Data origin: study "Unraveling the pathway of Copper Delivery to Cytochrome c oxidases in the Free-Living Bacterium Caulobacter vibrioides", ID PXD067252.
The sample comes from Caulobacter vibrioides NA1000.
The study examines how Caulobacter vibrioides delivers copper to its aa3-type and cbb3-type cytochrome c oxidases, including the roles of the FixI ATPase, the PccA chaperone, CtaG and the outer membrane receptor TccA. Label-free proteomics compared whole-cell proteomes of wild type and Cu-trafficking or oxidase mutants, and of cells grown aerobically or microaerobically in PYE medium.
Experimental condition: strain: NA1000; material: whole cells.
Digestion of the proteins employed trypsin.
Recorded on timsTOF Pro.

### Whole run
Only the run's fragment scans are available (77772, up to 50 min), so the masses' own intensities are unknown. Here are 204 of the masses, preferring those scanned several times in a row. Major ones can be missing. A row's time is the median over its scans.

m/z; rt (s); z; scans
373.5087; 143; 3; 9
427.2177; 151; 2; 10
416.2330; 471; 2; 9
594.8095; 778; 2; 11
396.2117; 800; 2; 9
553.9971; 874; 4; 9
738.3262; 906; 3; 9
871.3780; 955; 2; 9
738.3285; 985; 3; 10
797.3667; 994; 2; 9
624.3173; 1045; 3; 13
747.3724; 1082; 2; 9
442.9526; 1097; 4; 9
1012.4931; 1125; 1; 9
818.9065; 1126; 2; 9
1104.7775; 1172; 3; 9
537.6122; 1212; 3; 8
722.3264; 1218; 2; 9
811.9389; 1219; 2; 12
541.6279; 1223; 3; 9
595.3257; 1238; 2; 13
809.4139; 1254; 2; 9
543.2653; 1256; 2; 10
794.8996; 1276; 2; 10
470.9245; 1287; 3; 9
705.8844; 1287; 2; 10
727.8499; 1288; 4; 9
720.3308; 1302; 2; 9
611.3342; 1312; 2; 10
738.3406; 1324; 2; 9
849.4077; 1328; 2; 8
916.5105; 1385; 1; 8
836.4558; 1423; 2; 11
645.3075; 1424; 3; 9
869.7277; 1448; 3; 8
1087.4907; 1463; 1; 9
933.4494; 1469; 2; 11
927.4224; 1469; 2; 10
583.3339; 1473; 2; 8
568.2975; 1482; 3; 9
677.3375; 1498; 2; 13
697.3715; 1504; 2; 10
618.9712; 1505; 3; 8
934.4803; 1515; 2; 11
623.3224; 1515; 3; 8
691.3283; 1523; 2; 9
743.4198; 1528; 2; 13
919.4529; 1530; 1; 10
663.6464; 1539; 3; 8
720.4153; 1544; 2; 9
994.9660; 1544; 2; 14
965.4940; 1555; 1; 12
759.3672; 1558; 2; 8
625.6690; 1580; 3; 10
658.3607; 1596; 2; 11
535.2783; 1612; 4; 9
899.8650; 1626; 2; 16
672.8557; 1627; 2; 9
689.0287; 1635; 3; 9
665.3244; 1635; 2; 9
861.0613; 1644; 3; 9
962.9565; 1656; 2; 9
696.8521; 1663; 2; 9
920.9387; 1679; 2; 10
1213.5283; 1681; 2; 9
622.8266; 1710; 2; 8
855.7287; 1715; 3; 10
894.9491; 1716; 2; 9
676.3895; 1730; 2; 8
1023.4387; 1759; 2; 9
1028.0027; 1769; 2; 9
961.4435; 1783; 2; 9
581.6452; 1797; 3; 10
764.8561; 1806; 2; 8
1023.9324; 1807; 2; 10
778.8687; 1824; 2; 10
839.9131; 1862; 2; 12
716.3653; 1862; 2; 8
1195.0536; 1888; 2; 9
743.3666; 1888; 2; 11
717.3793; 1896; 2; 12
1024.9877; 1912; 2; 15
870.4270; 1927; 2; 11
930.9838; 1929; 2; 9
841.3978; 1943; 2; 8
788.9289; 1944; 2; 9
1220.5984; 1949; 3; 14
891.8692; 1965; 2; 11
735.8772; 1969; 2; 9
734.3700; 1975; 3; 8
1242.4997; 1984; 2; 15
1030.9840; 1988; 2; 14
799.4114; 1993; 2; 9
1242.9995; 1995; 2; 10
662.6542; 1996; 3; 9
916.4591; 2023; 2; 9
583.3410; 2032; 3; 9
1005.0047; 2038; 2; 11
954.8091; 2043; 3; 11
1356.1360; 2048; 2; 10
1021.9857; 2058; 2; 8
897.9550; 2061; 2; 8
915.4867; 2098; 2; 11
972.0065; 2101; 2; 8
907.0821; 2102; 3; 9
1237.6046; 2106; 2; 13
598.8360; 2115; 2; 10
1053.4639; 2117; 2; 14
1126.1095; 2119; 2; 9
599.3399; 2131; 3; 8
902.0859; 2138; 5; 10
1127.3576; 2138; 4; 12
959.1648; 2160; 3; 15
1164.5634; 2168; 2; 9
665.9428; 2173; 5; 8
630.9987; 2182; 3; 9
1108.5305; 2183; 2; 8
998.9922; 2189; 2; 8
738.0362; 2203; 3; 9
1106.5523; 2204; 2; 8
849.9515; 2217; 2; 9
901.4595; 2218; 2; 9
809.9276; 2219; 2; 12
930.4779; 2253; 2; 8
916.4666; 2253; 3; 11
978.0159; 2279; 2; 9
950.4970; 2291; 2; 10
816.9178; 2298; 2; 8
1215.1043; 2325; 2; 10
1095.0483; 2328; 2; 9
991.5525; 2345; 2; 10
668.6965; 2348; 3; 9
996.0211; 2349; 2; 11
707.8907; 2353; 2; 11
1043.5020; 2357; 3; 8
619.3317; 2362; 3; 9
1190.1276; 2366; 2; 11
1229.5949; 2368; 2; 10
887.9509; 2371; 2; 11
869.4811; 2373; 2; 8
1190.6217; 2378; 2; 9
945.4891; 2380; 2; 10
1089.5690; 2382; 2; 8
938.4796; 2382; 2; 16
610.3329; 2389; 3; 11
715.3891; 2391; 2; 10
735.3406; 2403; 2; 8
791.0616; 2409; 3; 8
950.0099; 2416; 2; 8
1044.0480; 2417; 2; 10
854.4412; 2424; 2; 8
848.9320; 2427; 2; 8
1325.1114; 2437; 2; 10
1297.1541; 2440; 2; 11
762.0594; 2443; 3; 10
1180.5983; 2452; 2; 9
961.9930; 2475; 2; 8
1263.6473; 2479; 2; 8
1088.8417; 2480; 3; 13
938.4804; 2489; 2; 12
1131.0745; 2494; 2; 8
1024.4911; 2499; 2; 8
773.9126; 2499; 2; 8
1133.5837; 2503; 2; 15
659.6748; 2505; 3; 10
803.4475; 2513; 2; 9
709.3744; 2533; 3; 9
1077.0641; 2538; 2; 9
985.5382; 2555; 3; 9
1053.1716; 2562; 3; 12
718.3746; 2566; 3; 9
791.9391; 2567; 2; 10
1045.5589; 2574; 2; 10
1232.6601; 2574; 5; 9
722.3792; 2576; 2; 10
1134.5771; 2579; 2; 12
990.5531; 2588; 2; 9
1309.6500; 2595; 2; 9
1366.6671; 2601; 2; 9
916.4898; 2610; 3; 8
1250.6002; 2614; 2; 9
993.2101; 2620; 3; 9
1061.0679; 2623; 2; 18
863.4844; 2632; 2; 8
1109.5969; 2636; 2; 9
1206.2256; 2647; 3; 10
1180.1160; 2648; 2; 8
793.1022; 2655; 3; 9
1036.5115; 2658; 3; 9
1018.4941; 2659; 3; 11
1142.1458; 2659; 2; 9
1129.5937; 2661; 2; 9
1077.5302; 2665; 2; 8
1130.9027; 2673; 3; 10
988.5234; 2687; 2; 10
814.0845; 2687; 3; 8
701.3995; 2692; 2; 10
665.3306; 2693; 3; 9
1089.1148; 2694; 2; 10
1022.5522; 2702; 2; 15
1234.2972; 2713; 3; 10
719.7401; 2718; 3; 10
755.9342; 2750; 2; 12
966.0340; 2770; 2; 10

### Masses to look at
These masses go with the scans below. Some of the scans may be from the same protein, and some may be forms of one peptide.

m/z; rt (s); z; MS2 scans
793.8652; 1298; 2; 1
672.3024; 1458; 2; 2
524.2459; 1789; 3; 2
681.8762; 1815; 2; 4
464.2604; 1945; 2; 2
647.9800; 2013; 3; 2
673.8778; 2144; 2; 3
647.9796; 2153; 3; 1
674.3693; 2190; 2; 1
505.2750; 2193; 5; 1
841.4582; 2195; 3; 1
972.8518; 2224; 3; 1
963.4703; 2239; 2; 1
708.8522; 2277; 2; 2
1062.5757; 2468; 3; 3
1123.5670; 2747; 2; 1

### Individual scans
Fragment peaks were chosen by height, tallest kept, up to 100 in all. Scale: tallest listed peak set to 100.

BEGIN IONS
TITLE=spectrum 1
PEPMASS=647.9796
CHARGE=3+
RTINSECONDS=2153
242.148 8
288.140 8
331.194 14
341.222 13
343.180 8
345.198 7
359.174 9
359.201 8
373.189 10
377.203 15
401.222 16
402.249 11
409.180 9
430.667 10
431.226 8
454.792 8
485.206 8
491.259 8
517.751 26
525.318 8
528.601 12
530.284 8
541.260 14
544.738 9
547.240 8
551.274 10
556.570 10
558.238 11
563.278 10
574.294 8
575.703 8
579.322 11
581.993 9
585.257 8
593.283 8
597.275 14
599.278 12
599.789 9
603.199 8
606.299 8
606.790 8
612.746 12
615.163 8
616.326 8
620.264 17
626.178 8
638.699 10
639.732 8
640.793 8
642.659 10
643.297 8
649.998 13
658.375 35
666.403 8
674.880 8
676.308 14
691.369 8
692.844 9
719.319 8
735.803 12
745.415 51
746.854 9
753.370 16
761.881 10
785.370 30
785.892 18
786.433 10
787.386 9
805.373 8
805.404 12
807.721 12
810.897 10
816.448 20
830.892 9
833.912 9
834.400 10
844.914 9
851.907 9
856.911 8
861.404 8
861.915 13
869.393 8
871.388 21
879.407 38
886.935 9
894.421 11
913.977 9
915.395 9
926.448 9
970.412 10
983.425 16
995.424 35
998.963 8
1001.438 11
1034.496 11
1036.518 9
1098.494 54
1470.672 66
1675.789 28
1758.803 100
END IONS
Leading candidate: ALGMVMQLPEGDRYSM(ox)K
Match confidence: 0.90
Other contenders: none found
Matched peaks: {"b3": 242.148, "a4": 345.198, "b4": 373.189, "y10-CH4SO²⁺": 574.294, "y10-H2O²⁺": 597.275, "y10²⁺": 606.299, "y13-CH4SO²⁺": 753.370, "y13²⁺": 785.370, "y15²⁺": 879.407, "y8-H2O": 983.425, "y8": 1001.438, "y9-CH4SO": 1034.496, "y9": 1098.494, "y12": 1470.672}

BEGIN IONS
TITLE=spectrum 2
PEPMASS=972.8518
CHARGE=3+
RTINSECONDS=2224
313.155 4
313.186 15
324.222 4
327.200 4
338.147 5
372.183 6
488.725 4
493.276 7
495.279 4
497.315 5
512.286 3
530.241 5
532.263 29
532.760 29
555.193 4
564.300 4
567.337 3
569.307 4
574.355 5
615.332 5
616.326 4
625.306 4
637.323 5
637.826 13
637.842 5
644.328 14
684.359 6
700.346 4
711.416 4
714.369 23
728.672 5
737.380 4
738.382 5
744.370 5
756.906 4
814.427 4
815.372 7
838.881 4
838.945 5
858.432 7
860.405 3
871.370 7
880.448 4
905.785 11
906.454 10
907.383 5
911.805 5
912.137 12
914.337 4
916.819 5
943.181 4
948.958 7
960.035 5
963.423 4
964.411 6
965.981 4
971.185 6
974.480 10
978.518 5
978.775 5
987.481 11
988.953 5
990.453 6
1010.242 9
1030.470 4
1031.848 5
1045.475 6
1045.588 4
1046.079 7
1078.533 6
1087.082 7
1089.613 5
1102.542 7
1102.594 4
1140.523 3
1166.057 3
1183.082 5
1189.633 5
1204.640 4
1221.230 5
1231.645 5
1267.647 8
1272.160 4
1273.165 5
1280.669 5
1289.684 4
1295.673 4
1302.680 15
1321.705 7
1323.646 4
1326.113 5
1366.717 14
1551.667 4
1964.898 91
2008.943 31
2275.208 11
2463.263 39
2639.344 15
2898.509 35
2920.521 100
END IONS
Leading candidate: ALQAAGMTITTIRDVTPIPHN(deam)GC(cam)RPPK
Match confidence: 0.85
Other contenders: anything else, probability 0.15
Matched peaks: {"b3": 313.186, "y4": 497.315, "b6": 512.286, "y9²⁺": 532.263, "y9²⁺ 13C": 532.760, "b7-H2O": 625.306, "y11²⁺": 637.323, "y6": 714.369, "y13²⁺": 737.380, "b8": 744.370, "y19²⁺": 1087.082, "y22²⁺": 1231.645, "y24²⁺": 1302.680, "y25²⁺": 1366.717}

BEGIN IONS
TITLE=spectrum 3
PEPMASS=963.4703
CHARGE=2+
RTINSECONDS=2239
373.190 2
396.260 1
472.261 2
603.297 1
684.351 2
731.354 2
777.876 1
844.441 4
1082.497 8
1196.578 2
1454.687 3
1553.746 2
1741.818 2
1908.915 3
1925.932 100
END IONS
Compared with scan 1, this peptide measures about 15.99 Da lighter. Recurring here: scan 1's b4. Shifted by that mass: scan 1's y9 to 1082.497, y12 to 1454.687.
Leading candidate: ALGMVMQLPEGDRYSMK
Match confidence: 0.90
Other contenders: none found
Matched peaks: {"b4": 373.190, "b5": 472.261, "b6": 603.297, "y5": 684.351, "b7": 731.354, "b8": 844.441, "y9": 1082.497, "y12": 1454.687, "y13": 1553.746, "y15": 1741.818, "parent": 1925.932}

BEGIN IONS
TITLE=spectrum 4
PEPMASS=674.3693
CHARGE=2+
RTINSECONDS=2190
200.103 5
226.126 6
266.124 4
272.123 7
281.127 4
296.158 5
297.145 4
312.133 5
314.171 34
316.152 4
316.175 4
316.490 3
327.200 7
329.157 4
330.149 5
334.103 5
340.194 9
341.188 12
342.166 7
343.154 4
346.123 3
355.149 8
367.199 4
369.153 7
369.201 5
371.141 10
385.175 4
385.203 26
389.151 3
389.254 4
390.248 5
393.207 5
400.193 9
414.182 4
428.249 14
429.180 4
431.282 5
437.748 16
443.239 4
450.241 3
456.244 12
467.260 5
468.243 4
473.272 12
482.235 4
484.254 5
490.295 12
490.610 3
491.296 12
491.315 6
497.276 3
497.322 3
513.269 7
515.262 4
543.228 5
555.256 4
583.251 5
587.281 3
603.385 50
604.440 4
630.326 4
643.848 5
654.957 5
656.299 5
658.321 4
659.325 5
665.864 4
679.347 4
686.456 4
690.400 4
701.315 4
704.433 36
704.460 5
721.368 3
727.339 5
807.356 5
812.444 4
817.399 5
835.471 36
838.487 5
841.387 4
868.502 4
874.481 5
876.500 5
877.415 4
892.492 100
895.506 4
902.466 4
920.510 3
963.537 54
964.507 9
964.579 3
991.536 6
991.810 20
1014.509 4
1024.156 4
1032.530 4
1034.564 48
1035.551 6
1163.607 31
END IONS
Leading candidate: ALQ(deam)AAGMTITTIR
Match confidence: 0.99
Other contenders: none found
Matched peaks: {"int(AAG)": 200.103, "int(Q(deam)AA)": 272.123, "b3-H2O": 296.158, "b3-NH3": 297.145, "b3": 314.171, "b4-H2O": 367.199, "b4": 385.203, "y3": 389.254, "a5": 428.249, "y8-H2O²⁺": 437.748, "b5": 456.244, "y4-NH3": 473.272, "y4": 490.295, "b6": 513.269, "y5": 603.385, "y12-NH3²⁺": 630.326, "parent-NH3²⁺": 665.864, "y6": 704.433, "b8-H2O": 727.339, "y7": 835.471, "y8-H2O": 874.481, "y8": 892.492, "y9": 963.537, "y10": 1034.564, "y11": 1163.607}

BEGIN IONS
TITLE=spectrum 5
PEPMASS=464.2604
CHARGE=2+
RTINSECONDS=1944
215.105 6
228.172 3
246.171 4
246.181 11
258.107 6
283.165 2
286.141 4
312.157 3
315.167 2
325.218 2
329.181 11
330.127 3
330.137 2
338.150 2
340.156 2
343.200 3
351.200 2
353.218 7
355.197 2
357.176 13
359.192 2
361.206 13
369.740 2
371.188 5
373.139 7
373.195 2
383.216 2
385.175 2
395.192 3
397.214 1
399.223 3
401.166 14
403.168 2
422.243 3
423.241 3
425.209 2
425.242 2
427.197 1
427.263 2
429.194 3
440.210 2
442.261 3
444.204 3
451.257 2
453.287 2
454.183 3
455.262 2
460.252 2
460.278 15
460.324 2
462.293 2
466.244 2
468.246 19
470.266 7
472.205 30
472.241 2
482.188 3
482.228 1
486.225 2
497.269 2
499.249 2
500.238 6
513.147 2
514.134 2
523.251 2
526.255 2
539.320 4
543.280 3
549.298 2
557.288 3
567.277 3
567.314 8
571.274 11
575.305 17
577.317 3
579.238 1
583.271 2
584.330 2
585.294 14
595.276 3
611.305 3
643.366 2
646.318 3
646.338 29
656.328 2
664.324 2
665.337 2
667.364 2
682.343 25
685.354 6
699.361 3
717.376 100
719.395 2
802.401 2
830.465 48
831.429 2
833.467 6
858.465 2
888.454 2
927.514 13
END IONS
Leading candidate: PLAADVDVK
Match confidence: 0.99
Other contenders: none found
Matched peaks: {"int(DV)": 215.105, "y2-H2O": 228.172, "y2": 246.181, "int(AAD)": 258.107, "int(ADV)": 286.141, "int(DVD)": 330.127, "y3-H2O": 343.200, "b4": 353.218, "int(AADV)": 357.176, "y7²⁺": 359.192, "y3": 361.206, "int(ADVD)": 401.166, "y4-H2O": 442.261, "parent-H2O²⁺": 455.262, "y4": 460.278, "b5": 468.246, "a6": 539.320, "b6-H2O": 549.298, "y5-H2O": 557.288, "b6": 567.314, "y5": 575.305, "y6": 646.338, "b7-H2O": 664.324, "b7": 682.343, "y7-H2O": 699.361, "y7": 717.376, "y8": 830.465, "parent": 927.514}

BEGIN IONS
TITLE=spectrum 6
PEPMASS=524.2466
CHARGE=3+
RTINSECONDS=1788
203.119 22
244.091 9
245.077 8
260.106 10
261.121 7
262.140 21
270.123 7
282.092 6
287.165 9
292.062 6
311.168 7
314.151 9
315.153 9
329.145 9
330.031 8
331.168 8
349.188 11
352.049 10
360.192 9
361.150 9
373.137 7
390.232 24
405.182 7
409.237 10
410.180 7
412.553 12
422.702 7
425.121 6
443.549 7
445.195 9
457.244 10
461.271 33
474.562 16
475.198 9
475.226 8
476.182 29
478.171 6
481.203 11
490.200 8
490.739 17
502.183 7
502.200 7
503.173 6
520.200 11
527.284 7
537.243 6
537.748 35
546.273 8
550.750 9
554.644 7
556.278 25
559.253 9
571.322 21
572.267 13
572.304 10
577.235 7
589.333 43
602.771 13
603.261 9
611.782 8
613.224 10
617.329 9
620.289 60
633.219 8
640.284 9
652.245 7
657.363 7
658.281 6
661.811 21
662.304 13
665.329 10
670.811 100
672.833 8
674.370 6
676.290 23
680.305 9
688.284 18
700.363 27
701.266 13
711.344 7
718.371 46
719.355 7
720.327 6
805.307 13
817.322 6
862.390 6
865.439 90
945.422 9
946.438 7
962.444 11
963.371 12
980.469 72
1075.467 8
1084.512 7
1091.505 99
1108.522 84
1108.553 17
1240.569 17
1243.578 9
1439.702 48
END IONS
Leading candidate: MVTMQDFEQAKDK
Match confidence: 0.99
Other contenders: none found
Matched peaks: {"a2": 203.119, "int(QD)": 244.091, "int(MQ)": 260.106, "y2": 262.140, "b3-H2O": 314.151, "int(EQA)": 329.145, "y3": 390.232, "b4-H2O": 445.195, "int(EQAK)": 457.244, "y4": 461.271, "int(TMQD)": 476.182, "y8²⁺": 490.739, "int(QDFE)": 520.200, "y5-H2O": 571.322, "y5-NH3": 572.304, "y5": 589.333, "y10-NH3²⁺": 611.782, "y10²⁺": 620.289, "y11-H2O²⁺": 661.811, "y11-NH3²⁺": 662.304, "y11²⁺": 670.811, "b6-H2O": 688.284, "y6-H2O": 700.363, "y12-H2O²⁺": 711.344, "y6": 718.371, "y7": 865.439, "y8-H2O": 962.444, "y8": 980.469, "y9-NH3": 1091.505, "y9": 1108.522, "y12": 1439.702}

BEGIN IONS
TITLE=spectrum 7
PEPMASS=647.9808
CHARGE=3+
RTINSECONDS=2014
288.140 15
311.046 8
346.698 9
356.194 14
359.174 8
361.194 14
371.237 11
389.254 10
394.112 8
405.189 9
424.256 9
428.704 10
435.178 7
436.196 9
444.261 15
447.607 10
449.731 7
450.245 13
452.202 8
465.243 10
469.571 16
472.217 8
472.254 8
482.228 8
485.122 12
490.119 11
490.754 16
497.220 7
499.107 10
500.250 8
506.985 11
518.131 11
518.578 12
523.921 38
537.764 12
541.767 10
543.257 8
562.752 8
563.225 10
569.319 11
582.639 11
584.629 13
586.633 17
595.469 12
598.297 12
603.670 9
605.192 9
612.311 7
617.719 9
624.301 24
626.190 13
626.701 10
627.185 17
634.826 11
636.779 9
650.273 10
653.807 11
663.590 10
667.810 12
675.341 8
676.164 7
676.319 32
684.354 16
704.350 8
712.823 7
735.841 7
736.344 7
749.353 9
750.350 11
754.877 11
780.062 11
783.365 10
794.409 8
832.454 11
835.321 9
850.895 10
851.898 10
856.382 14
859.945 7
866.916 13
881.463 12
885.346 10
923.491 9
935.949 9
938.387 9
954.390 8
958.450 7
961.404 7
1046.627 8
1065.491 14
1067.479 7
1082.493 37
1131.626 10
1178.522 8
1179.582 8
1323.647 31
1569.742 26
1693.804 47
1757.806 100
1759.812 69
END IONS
Against scan 3, this peptide measures about 15.99 Da heavier. Recurring here: that scan's b5, y5 and y9. Moved by the same mass: scan 3's y13 to 1569.742, y15 to 1757.806.
Leading candidate: ALGMVM(ox)QLPEGDRYSMK
Match confidence: 0.98
Other contenders: none found
Matched peaks: {"int(GMV)": 288.140, "y7²⁺": 428.704, "b5": 472.254, "y10²⁺": 598.297, "y16³⁺": 624.301, "y11-NH3²⁺": 653.807, "y5": 684.354, "y12²⁺": 735.841, "y12²⁺ 13C": 736.344, "y14²⁺": 850.895, "y16²⁺": 935.949, "y9": 1082.493, "y11": 1323.647, "y13": 1569.742, "y15-CH4SO": 1693.804, "y15": 1757.806}

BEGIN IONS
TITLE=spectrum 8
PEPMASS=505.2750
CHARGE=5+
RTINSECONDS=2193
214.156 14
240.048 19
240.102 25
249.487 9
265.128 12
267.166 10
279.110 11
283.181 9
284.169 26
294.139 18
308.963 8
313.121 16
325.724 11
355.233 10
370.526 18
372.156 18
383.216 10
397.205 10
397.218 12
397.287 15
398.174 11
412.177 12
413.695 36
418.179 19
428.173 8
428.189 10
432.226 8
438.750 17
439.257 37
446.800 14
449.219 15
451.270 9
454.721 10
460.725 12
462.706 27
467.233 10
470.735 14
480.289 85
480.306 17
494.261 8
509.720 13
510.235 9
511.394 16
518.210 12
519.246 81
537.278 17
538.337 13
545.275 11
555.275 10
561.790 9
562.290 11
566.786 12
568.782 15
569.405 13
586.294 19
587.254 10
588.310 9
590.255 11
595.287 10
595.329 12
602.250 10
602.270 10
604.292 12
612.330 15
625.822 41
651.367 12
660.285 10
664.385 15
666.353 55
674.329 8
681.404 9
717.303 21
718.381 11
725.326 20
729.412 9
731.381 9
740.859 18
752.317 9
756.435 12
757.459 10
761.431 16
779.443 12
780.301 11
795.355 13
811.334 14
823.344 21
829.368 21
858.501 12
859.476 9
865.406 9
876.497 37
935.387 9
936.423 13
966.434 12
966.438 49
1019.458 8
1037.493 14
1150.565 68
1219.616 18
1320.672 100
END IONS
Leading candidate: LTAYHEGGHAIVALNVPLADPVHK
Match confidence: 0.99
Other contenders: none found
Matched peaks: {"y2": 284.169, "int(AIVA)": 355.233, "int(PLAD)": 397.205, "y8²⁺": 438.750, "y4": 480.289, "int(PLADP)": 494.261, "b10-H2O²⁺": 510.235, "b10²⁺": 519.246, "b11-H2O²⁺": 566.786, "b5": 586.294, "y5": 595.329, "y6": 666.353, "y7-H2O": 761.431, "y7": 779.443, "b8": 829.368, "y8-NH3": 859.476, "y8": 876.497, "b9": 966.438, "b10-H2O": 1019.458, "b10": 1037.493, "b11": 1150.565, "b13": 1320.672}

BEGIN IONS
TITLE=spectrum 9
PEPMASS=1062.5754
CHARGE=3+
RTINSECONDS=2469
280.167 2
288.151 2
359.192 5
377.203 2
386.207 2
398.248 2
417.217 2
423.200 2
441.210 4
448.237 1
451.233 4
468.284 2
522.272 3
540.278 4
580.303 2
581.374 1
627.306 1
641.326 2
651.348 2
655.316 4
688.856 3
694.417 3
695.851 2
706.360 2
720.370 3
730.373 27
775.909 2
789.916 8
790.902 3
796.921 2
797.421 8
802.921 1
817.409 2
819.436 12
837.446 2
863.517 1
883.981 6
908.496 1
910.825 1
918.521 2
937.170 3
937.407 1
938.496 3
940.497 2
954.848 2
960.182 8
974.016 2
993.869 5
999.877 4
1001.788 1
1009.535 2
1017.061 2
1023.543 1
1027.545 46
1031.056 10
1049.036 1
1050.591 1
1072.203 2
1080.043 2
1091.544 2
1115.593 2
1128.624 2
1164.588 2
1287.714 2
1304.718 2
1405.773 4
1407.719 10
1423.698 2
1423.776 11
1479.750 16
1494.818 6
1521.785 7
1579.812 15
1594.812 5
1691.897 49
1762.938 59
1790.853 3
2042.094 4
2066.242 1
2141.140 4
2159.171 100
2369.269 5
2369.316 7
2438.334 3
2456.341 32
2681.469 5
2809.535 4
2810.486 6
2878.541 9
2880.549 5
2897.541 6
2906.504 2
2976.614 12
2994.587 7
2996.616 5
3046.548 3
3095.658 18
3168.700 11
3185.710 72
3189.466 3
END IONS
Leading candidate: GIPPKREEEEAATAVIAPSLVPLSPGAGASVTA
Match confidence: 0.90
Other contenders: none found
Matched peaks: {"y4-H2O": 359.192, "y4": 377.203, "int(PGAGAS)": 441.210, "y5": 448.237, "b13-H2O²⁺": 695.851, "y9": 730.373, "b15²⁺": 789.916, "y10": 817.409, "b16-H2O²⁺": 837.446, "b19²⁺": 974.016, "y12-H2O": 1009.535, "y12": 1027.545, "b22²⁺": 1128.624, "y16-H2O": 1405.773, "y16": 1423.776, "b14": 1479.750, "y17": 1494.818, "b16": 1691.897, "b17": 1762.938, "b20-H2O": 2042.094, "b21-H2O": 2141.140, "b21": 2159.171, "b23": 2369.316, "b24-H2O": 2438.334, "b24": 2456.341, "b27": 2681.469, "b29": 2809.535, "b30-H2O": 2878.541, "parent": 3185.710}

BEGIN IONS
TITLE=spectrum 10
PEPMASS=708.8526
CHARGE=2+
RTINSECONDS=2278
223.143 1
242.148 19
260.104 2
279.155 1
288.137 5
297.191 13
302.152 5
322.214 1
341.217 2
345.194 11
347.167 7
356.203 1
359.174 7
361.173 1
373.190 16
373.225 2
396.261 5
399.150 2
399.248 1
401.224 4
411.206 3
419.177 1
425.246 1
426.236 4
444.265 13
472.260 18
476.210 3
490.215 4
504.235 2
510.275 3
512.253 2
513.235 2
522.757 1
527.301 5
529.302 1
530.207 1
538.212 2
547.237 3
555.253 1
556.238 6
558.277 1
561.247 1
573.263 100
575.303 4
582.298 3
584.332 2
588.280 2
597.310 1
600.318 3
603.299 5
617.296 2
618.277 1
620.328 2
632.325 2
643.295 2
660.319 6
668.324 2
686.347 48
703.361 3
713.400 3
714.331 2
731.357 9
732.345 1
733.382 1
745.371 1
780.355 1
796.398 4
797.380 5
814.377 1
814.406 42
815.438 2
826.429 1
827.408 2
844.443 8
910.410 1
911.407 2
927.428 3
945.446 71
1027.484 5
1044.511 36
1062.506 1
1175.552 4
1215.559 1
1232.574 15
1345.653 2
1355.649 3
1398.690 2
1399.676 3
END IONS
Compared with scan 3, this peptide measures about 509.24 Da lighter. Shared peaks include that scan's b4, b5, b6, b7 and b8. Shifted by that mass: that scan's y9 to 573.263 (y5 here), y12 to 945.446 (y8 here), y13 to 1044.511 (y9 here), y15 to 1232.574 (y11 here).
Leading candidate: ALGMVMQLPEGDR
Match confidence: 0.99
Other contenders: none found
Matched peaks: {"b3": 242.148, "int(MQ)": 260.104, "int(GMV)": 288.137, "int(LGM)": 302.152, "a4": 345.194, "y3": 347.167, "int(VMQ)": 359.174, "b4": 373.190, "int(PEGD)": 399.150, "int(LGMV)": 401.224, "int(GMVM)": 419.177, "a5": 444.265, "b5": 472.260, "y4": 476.210, "int(MVMQ)": 490.215, "y9²⁺": 522.757, "y5-H2O": 555.253, "y5-NH3": 556.238, "y5": 573.263, "a6": 575.303, "y10²⁺": 588.280, "b6": 603.299, "y6": 686.347, "a7": 703.361, "b7-NH3": 714.331, "b7": 731.357, "y7-H2O": 796.398, "y7-NH3": 797.380, "y7": 814.406, "b8-H2O": 826.429, "b8-NH3": 827.408, "b8": 844.443, "y8-H2O": 927.428, "y8": 945.446, "y9-NH3": 1027.484, "y9": 1044.511, "y10": 1175.552, "y11-NH3": 1215.559, "y11": 1232.574, "y12": 1345.653}

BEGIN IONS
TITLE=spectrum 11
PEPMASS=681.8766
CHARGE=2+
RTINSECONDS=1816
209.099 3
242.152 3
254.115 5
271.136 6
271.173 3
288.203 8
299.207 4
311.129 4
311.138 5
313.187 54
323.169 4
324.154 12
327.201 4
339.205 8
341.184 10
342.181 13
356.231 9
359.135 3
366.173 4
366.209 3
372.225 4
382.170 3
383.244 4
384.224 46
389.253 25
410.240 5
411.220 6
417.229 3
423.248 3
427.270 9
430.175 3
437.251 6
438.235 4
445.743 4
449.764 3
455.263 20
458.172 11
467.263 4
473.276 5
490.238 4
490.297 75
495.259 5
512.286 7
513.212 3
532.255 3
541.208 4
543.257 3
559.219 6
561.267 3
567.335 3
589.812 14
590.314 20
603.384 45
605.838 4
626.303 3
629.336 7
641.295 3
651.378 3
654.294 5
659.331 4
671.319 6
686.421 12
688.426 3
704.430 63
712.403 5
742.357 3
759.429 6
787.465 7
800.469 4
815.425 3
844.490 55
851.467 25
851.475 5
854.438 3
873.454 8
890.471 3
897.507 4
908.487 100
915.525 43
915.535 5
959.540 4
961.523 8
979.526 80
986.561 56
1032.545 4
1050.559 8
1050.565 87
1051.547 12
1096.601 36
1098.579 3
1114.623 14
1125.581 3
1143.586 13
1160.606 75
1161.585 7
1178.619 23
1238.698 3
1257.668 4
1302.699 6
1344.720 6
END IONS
Compared with scan 4, this peptide measures about 15.01 Da heavier. The peaks in common include scan 4's y3, y4, y5 and y6. Shifted by that mass: scan 4's y11 to 1178.619.
Leading candidate: ALQAAGM(ox)TITTIR
Match confidence: 0.99
Other contenders: none found
Matched peaks: {"int(LQ)": 242.152, "y2-NH3": 271.173, "y2": 288.203, "b3": 313.187, "a4": 356.231, "b4-H2O": 366.209, "y3-NH3": 372.225, "b4": 384.224, "y3": 389.253, "y7-H2O²⁺": 417.229, "b5-H2O": 437.251, "b5-NH3": 438.235, "y8-H2O²⁺": 445.743, "b5": 455.263, "y4-NH3": 473.276, "y4": 490.297, "b6-NH3": 495.259, "b6": 512.286, "y11²⁺": 589.812, "y11²⁺ 13C": 590.314, "y5": 603.384, "y6-H2O": 686.421, "y6": 704.430, "b8-H2O": 742.357, "y7-CH4SO": 787.465, "y8-CH4SO": 844.490, "y7": 851.467, "b9": 873.454, "y8-H2O": 890.471, "y8": 908.487, "y9-CH4SO": 915.525, "y9-H2O": 961.523, "y9": 979.526, "y10-CH4SO": 986.561, "y10-H2O": 1032.545, "y10": 1050.559, "y11-CH4SO": 1114.623, "y11-H2O": 1160.606, "y11-NH3": 1161.585, "y11": 1178.619}

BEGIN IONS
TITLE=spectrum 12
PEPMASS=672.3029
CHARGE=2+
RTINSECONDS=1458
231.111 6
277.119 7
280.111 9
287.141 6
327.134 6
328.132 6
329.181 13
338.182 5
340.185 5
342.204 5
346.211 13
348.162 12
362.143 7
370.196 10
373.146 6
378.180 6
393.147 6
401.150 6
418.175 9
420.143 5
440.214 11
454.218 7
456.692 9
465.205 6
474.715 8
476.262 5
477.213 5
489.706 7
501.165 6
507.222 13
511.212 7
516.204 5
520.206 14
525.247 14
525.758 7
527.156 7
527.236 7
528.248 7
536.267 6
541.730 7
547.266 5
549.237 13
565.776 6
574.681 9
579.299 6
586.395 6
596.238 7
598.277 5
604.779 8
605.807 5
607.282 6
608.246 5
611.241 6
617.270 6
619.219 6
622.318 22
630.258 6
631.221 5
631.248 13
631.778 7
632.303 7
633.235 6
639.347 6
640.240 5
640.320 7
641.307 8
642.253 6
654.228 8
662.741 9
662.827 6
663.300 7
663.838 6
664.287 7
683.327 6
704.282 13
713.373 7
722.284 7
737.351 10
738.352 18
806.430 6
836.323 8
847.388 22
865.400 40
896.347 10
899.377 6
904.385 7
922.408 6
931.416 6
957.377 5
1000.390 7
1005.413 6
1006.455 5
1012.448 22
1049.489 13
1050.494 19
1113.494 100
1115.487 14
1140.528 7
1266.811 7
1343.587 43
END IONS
Leading candidate: MVTM(ox)QDFEQAK
Match confidence: 0.98
Other contenders: none found
Matched peaks: {"y3-NH3": 329.181, "y3": 346.211, "int(VTM(ox))": 348.162, "int(QDFE)": 520.206, "y10-NH3²⁺": 598.277, "y5": 622.318, "parent-H2O²⁺": 663.300, "b6-H2O": 704.282, "b6": 722.284, "y6": 737.351, "y7-H2O": 847.388, "y7": 865.400, "y8": 1012.448, "y9-CH4SO": 1049.489, "y9": 1113.494}

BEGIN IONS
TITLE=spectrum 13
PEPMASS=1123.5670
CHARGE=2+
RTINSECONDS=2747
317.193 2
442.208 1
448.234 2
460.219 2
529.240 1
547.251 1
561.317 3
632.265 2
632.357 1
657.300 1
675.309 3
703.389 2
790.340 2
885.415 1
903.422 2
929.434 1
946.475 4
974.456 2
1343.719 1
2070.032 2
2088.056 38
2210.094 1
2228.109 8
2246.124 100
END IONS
Leading candidate: GTPGFSGADLANLVNEAALMAAR
Match confidence: 0.99
Other contenders: none found
Matched peaks: {"y3": 317.193, "b5-H2O": 442.208, "y4": 448.234, "b5": 460.219, "b6-H2O": 529.240, "b6": 547.251, "y5": 561.317, "y6": 632.357, "b8-H2O": 657.300, "b8": 675.309, "y7": 703.389, "b9": 790.340, "b10-H2O": 885.415, "b10": 903.422, "y9": 946.475, "b11": 974.456, "y13": 1343.719, "y21-H2O": 2070.032, "y21": 2088.056, "parent": 2246.124}

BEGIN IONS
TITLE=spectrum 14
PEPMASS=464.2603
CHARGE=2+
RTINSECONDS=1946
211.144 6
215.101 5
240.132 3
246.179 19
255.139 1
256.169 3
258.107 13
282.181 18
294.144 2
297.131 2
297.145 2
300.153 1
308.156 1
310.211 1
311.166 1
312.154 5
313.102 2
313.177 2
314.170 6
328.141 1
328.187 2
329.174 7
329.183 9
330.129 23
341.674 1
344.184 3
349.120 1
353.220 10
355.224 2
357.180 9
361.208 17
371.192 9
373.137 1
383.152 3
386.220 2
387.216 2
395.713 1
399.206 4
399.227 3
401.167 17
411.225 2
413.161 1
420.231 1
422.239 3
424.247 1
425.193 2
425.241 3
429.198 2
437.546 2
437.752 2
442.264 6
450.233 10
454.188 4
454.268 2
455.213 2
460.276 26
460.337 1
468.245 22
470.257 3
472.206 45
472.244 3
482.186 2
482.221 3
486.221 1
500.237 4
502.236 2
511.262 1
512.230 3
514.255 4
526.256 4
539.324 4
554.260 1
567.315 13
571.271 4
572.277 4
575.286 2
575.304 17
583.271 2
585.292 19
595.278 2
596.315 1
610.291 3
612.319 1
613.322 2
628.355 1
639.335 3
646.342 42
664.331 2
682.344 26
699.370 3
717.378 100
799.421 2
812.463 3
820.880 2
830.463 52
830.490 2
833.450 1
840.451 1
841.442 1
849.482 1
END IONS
Same precursor as scan 5 and at about the same time. Shared peaks include scan 5's b7, y2, y3, y4, y5, y6, y7 and y8.
Leading candidate: PLAADVDVK
Match confidence: 0.99
Other contenders: none found
Matched peaks: {"b2": 211.144, "int(DV)": 215.101, "y2": 246.179, "int(AAD)": 258.107, "b3": 282.181, "int(VDV)": 314.170, "int(DVD)": 330.129, "y3-NH3": 344.184, "b4": 353.220, "int(AADV)": 357.180, "y3": 361.208, "int(LAAD)": 371.192, "int(ADVD)": 401.167, "int(DVDV)": 429.198, "y4-H2O": 442.264, "b5-H2O": 450.233, "y4": 460.276, "b5": 468.245, "b6": 567.315, "y5": 575.304, "y6": 646.342, "b7-H2O": 664.331, "b7": 682.344, "y7-H2O": 699.370, "y7": 717.378, "y8": 830.463}

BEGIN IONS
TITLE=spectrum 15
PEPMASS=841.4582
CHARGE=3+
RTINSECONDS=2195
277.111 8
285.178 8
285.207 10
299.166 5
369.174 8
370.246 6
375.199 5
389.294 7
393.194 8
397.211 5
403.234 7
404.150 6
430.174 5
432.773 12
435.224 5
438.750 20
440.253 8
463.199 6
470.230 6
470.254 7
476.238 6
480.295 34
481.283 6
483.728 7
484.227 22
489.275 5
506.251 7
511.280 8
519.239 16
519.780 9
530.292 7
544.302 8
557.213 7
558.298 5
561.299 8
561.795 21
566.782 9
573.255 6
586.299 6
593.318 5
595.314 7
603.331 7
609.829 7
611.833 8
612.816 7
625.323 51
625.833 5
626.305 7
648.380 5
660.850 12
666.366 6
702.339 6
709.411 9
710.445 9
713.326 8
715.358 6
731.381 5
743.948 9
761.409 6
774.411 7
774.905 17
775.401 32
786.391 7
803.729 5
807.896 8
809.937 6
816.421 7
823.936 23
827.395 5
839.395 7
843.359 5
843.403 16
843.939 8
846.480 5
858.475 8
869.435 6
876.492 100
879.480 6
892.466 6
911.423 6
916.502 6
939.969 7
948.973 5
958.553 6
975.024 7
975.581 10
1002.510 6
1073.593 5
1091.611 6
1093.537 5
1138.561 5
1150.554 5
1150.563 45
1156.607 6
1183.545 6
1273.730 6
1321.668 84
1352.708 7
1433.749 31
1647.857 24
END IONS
Same neutral mass as scan 8, at another charge and at about the same time. Recurring here: that scan's b5, b10²⁺, b11, y4, y6, y8 and y8²⁺.
Leading candidate: LTAYHEGGHAIVALNVPLADPVHK
Match confidence: 0.99
Other contenders: none found
Matched peaks: {"int(PLAD)": 397.211, "int(YHE)": 430.174, "y8²⁺": 438.750, "y4": 480.295, "b9²⁺": 483.728, "b10²⁺": 519.239, "b11-H2O²⁺": 566.782, "b5": 586.299, "y5": 595.314, "b12²⁺": 625.323, "b13²⁺": 660.850, "y6": 666.366, "b15²⁺": 774.411, "b16²⁺": 823.936, "y8-H2O": 858.475, "y8": 876.492, "y9-NH3": 958.553, "y9": 975.581, "b11": 1150.563, "y12": 1273.730, "b14": 1433.749}

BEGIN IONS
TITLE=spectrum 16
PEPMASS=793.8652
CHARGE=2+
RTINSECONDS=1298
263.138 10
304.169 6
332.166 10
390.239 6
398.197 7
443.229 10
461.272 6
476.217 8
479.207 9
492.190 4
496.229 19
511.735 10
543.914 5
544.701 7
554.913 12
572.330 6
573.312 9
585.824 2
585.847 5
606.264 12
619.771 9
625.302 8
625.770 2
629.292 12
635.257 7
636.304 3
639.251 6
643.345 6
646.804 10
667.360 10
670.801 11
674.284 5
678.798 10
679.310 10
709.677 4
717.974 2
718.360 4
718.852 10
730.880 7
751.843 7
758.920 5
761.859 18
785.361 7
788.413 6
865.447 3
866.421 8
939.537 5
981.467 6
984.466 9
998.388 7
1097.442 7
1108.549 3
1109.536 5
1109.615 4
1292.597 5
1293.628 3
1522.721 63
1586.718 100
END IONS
Compared with scan 6, the neutral mass is about 16.00 Da heavier. Recurring here: scan 6's y3, y4, y6 and y7. Shifted by that mass, divided by the ion's charge: scan 6's y11²⁺ to 678.798.
Leading candidate: MVTM(ox)QDFEQAKDK
Match confidence: 0.85
Other contenders: anything else, probability 0.15
Matched peaks: {"a3": 304.169, "b3": 332.166, "y3": 390.239, "y4": 461.272, "b4": 479.207, "y10-NH3²⁺": 619.771, "y11²⁺": 678.798, "y6": 718.360, "parent-NH3²⁺": 785.361, "y7": 865.447, "b8": 998.388, "parent": 1586.718}

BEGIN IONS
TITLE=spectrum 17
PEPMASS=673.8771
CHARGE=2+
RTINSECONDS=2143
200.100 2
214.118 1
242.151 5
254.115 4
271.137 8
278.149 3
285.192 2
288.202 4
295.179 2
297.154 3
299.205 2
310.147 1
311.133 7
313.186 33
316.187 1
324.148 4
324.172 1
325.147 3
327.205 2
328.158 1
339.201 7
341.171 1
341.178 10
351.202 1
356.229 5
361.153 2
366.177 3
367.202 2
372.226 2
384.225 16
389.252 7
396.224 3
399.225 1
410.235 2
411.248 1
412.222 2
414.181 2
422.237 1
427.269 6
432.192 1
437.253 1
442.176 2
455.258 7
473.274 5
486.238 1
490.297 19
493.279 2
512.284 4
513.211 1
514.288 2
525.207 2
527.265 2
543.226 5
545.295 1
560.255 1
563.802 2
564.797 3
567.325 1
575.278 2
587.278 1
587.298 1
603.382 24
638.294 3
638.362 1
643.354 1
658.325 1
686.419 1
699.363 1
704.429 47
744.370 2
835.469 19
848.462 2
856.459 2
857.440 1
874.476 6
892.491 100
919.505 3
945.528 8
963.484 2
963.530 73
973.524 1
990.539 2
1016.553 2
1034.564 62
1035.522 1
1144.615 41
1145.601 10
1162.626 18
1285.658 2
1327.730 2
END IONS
Against scan 4, this peptide measures about 0.98 Da lighter. Shared peaks include scan 4's y3, y4, y5, y6, y7, y8, y9 and y10. Shifted by that mass: that scan's b3 to 313.186, b4 to 384.225, b5 to 455.258, b6 to 512.284, y11 to 1162.626.
Leading candidate: ALQAAGMTITTIR
Match confidence: 0.99
Other contenders: none found
Matched peaks: {"int(LQ)": 242.151, "int(QAA)": 271.137, "a3": 285.192, "y2": 288.202, "b3-H2O": 295.179, "b3": 313.186, "int(TIT)": 316.187, "a4": 356.229, "int(AGMT)": 361.153, "b4-NH3": 367.202, "y3-NH3": 372.226, "b4": 384.225, "y3": 389.252, "a5": 427.269, "b5-H2O": 437.253, "b5": 455.258, "y4-NH3": 473.274, "y4": 490.297, "b6": 512.284, "y5": 603.382, "y12²⁺": 638.362, "y6-H2O": 686.419, "y6": 704.429, "b8": 744.370, "y7": 835.469, "y8-H2O": 874.476, "y8": 892.491, "y9-H2O": 945.528, "y9": 963.530, "y10-H2O": 1016.553, "y10": 1034.564, "y11-H2O": 1144.615, "y11-NH3": 1145.601, "y11": 1162.626}

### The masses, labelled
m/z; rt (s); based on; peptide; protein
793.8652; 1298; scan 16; MVTM(ox)QDFEQAKDK; ftsH
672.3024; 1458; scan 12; MVTM(ox)QDFEQAK; ftsH
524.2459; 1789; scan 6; MVTMQDFEQAKDK; ftsH
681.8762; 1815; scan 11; ALQAAGM(ox)TITTIR; rpsK
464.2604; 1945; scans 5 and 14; PLAADVDVK; ftsH
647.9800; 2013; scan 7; ALGMVM(ox)QLPEGDRYSMK; ftsH
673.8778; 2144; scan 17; ALQAAGMTITTIR; rpsK
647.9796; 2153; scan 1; ALGMVMQLPEGDRYSM(ox)K; ftsH
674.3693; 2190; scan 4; ALQ(deam)AAGMTITTIR; rpsK
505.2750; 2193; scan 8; LTAYHEGGHAIVALNVPLADPVHK; ftsH
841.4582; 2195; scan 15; LTAYHEGGHAIVALNVPLADPVHK; ftsH
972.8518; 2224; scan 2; ALQAAGMTITTIRDVTPIPHN(deam)GC(cam)RPPK; rpsK
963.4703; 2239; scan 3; ALGMVMQLPEGDRYSMK; ftsH
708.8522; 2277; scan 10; ALGMVMQLPEGDR; ftsH
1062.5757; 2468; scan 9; GIPPKREEEEAATAVIAPSLVPLSPGAGASVTA; ftsH
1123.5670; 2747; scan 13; GTPGFSGADLANLVNEAALMAAR; ftsH

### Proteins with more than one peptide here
- Scans 1, 3, 5, 6, 7, 8, 9, 10, 12, 13, 14, 15 and 16: 8 peptides of ATP-dependent zinc metalloprotease FtsH (ftsH, B8H444). These scans cover residues 338-346, 351-373, 378-390, 409-432, 441-457 and 594-626 of its 626 residues.
- Scans 2, 4, 11 and 17: 2 peptides of Small ribosomal subunit protein uS11 (rpsK, B8H4F7). These scans cover residues 99-125 of its 129 residues.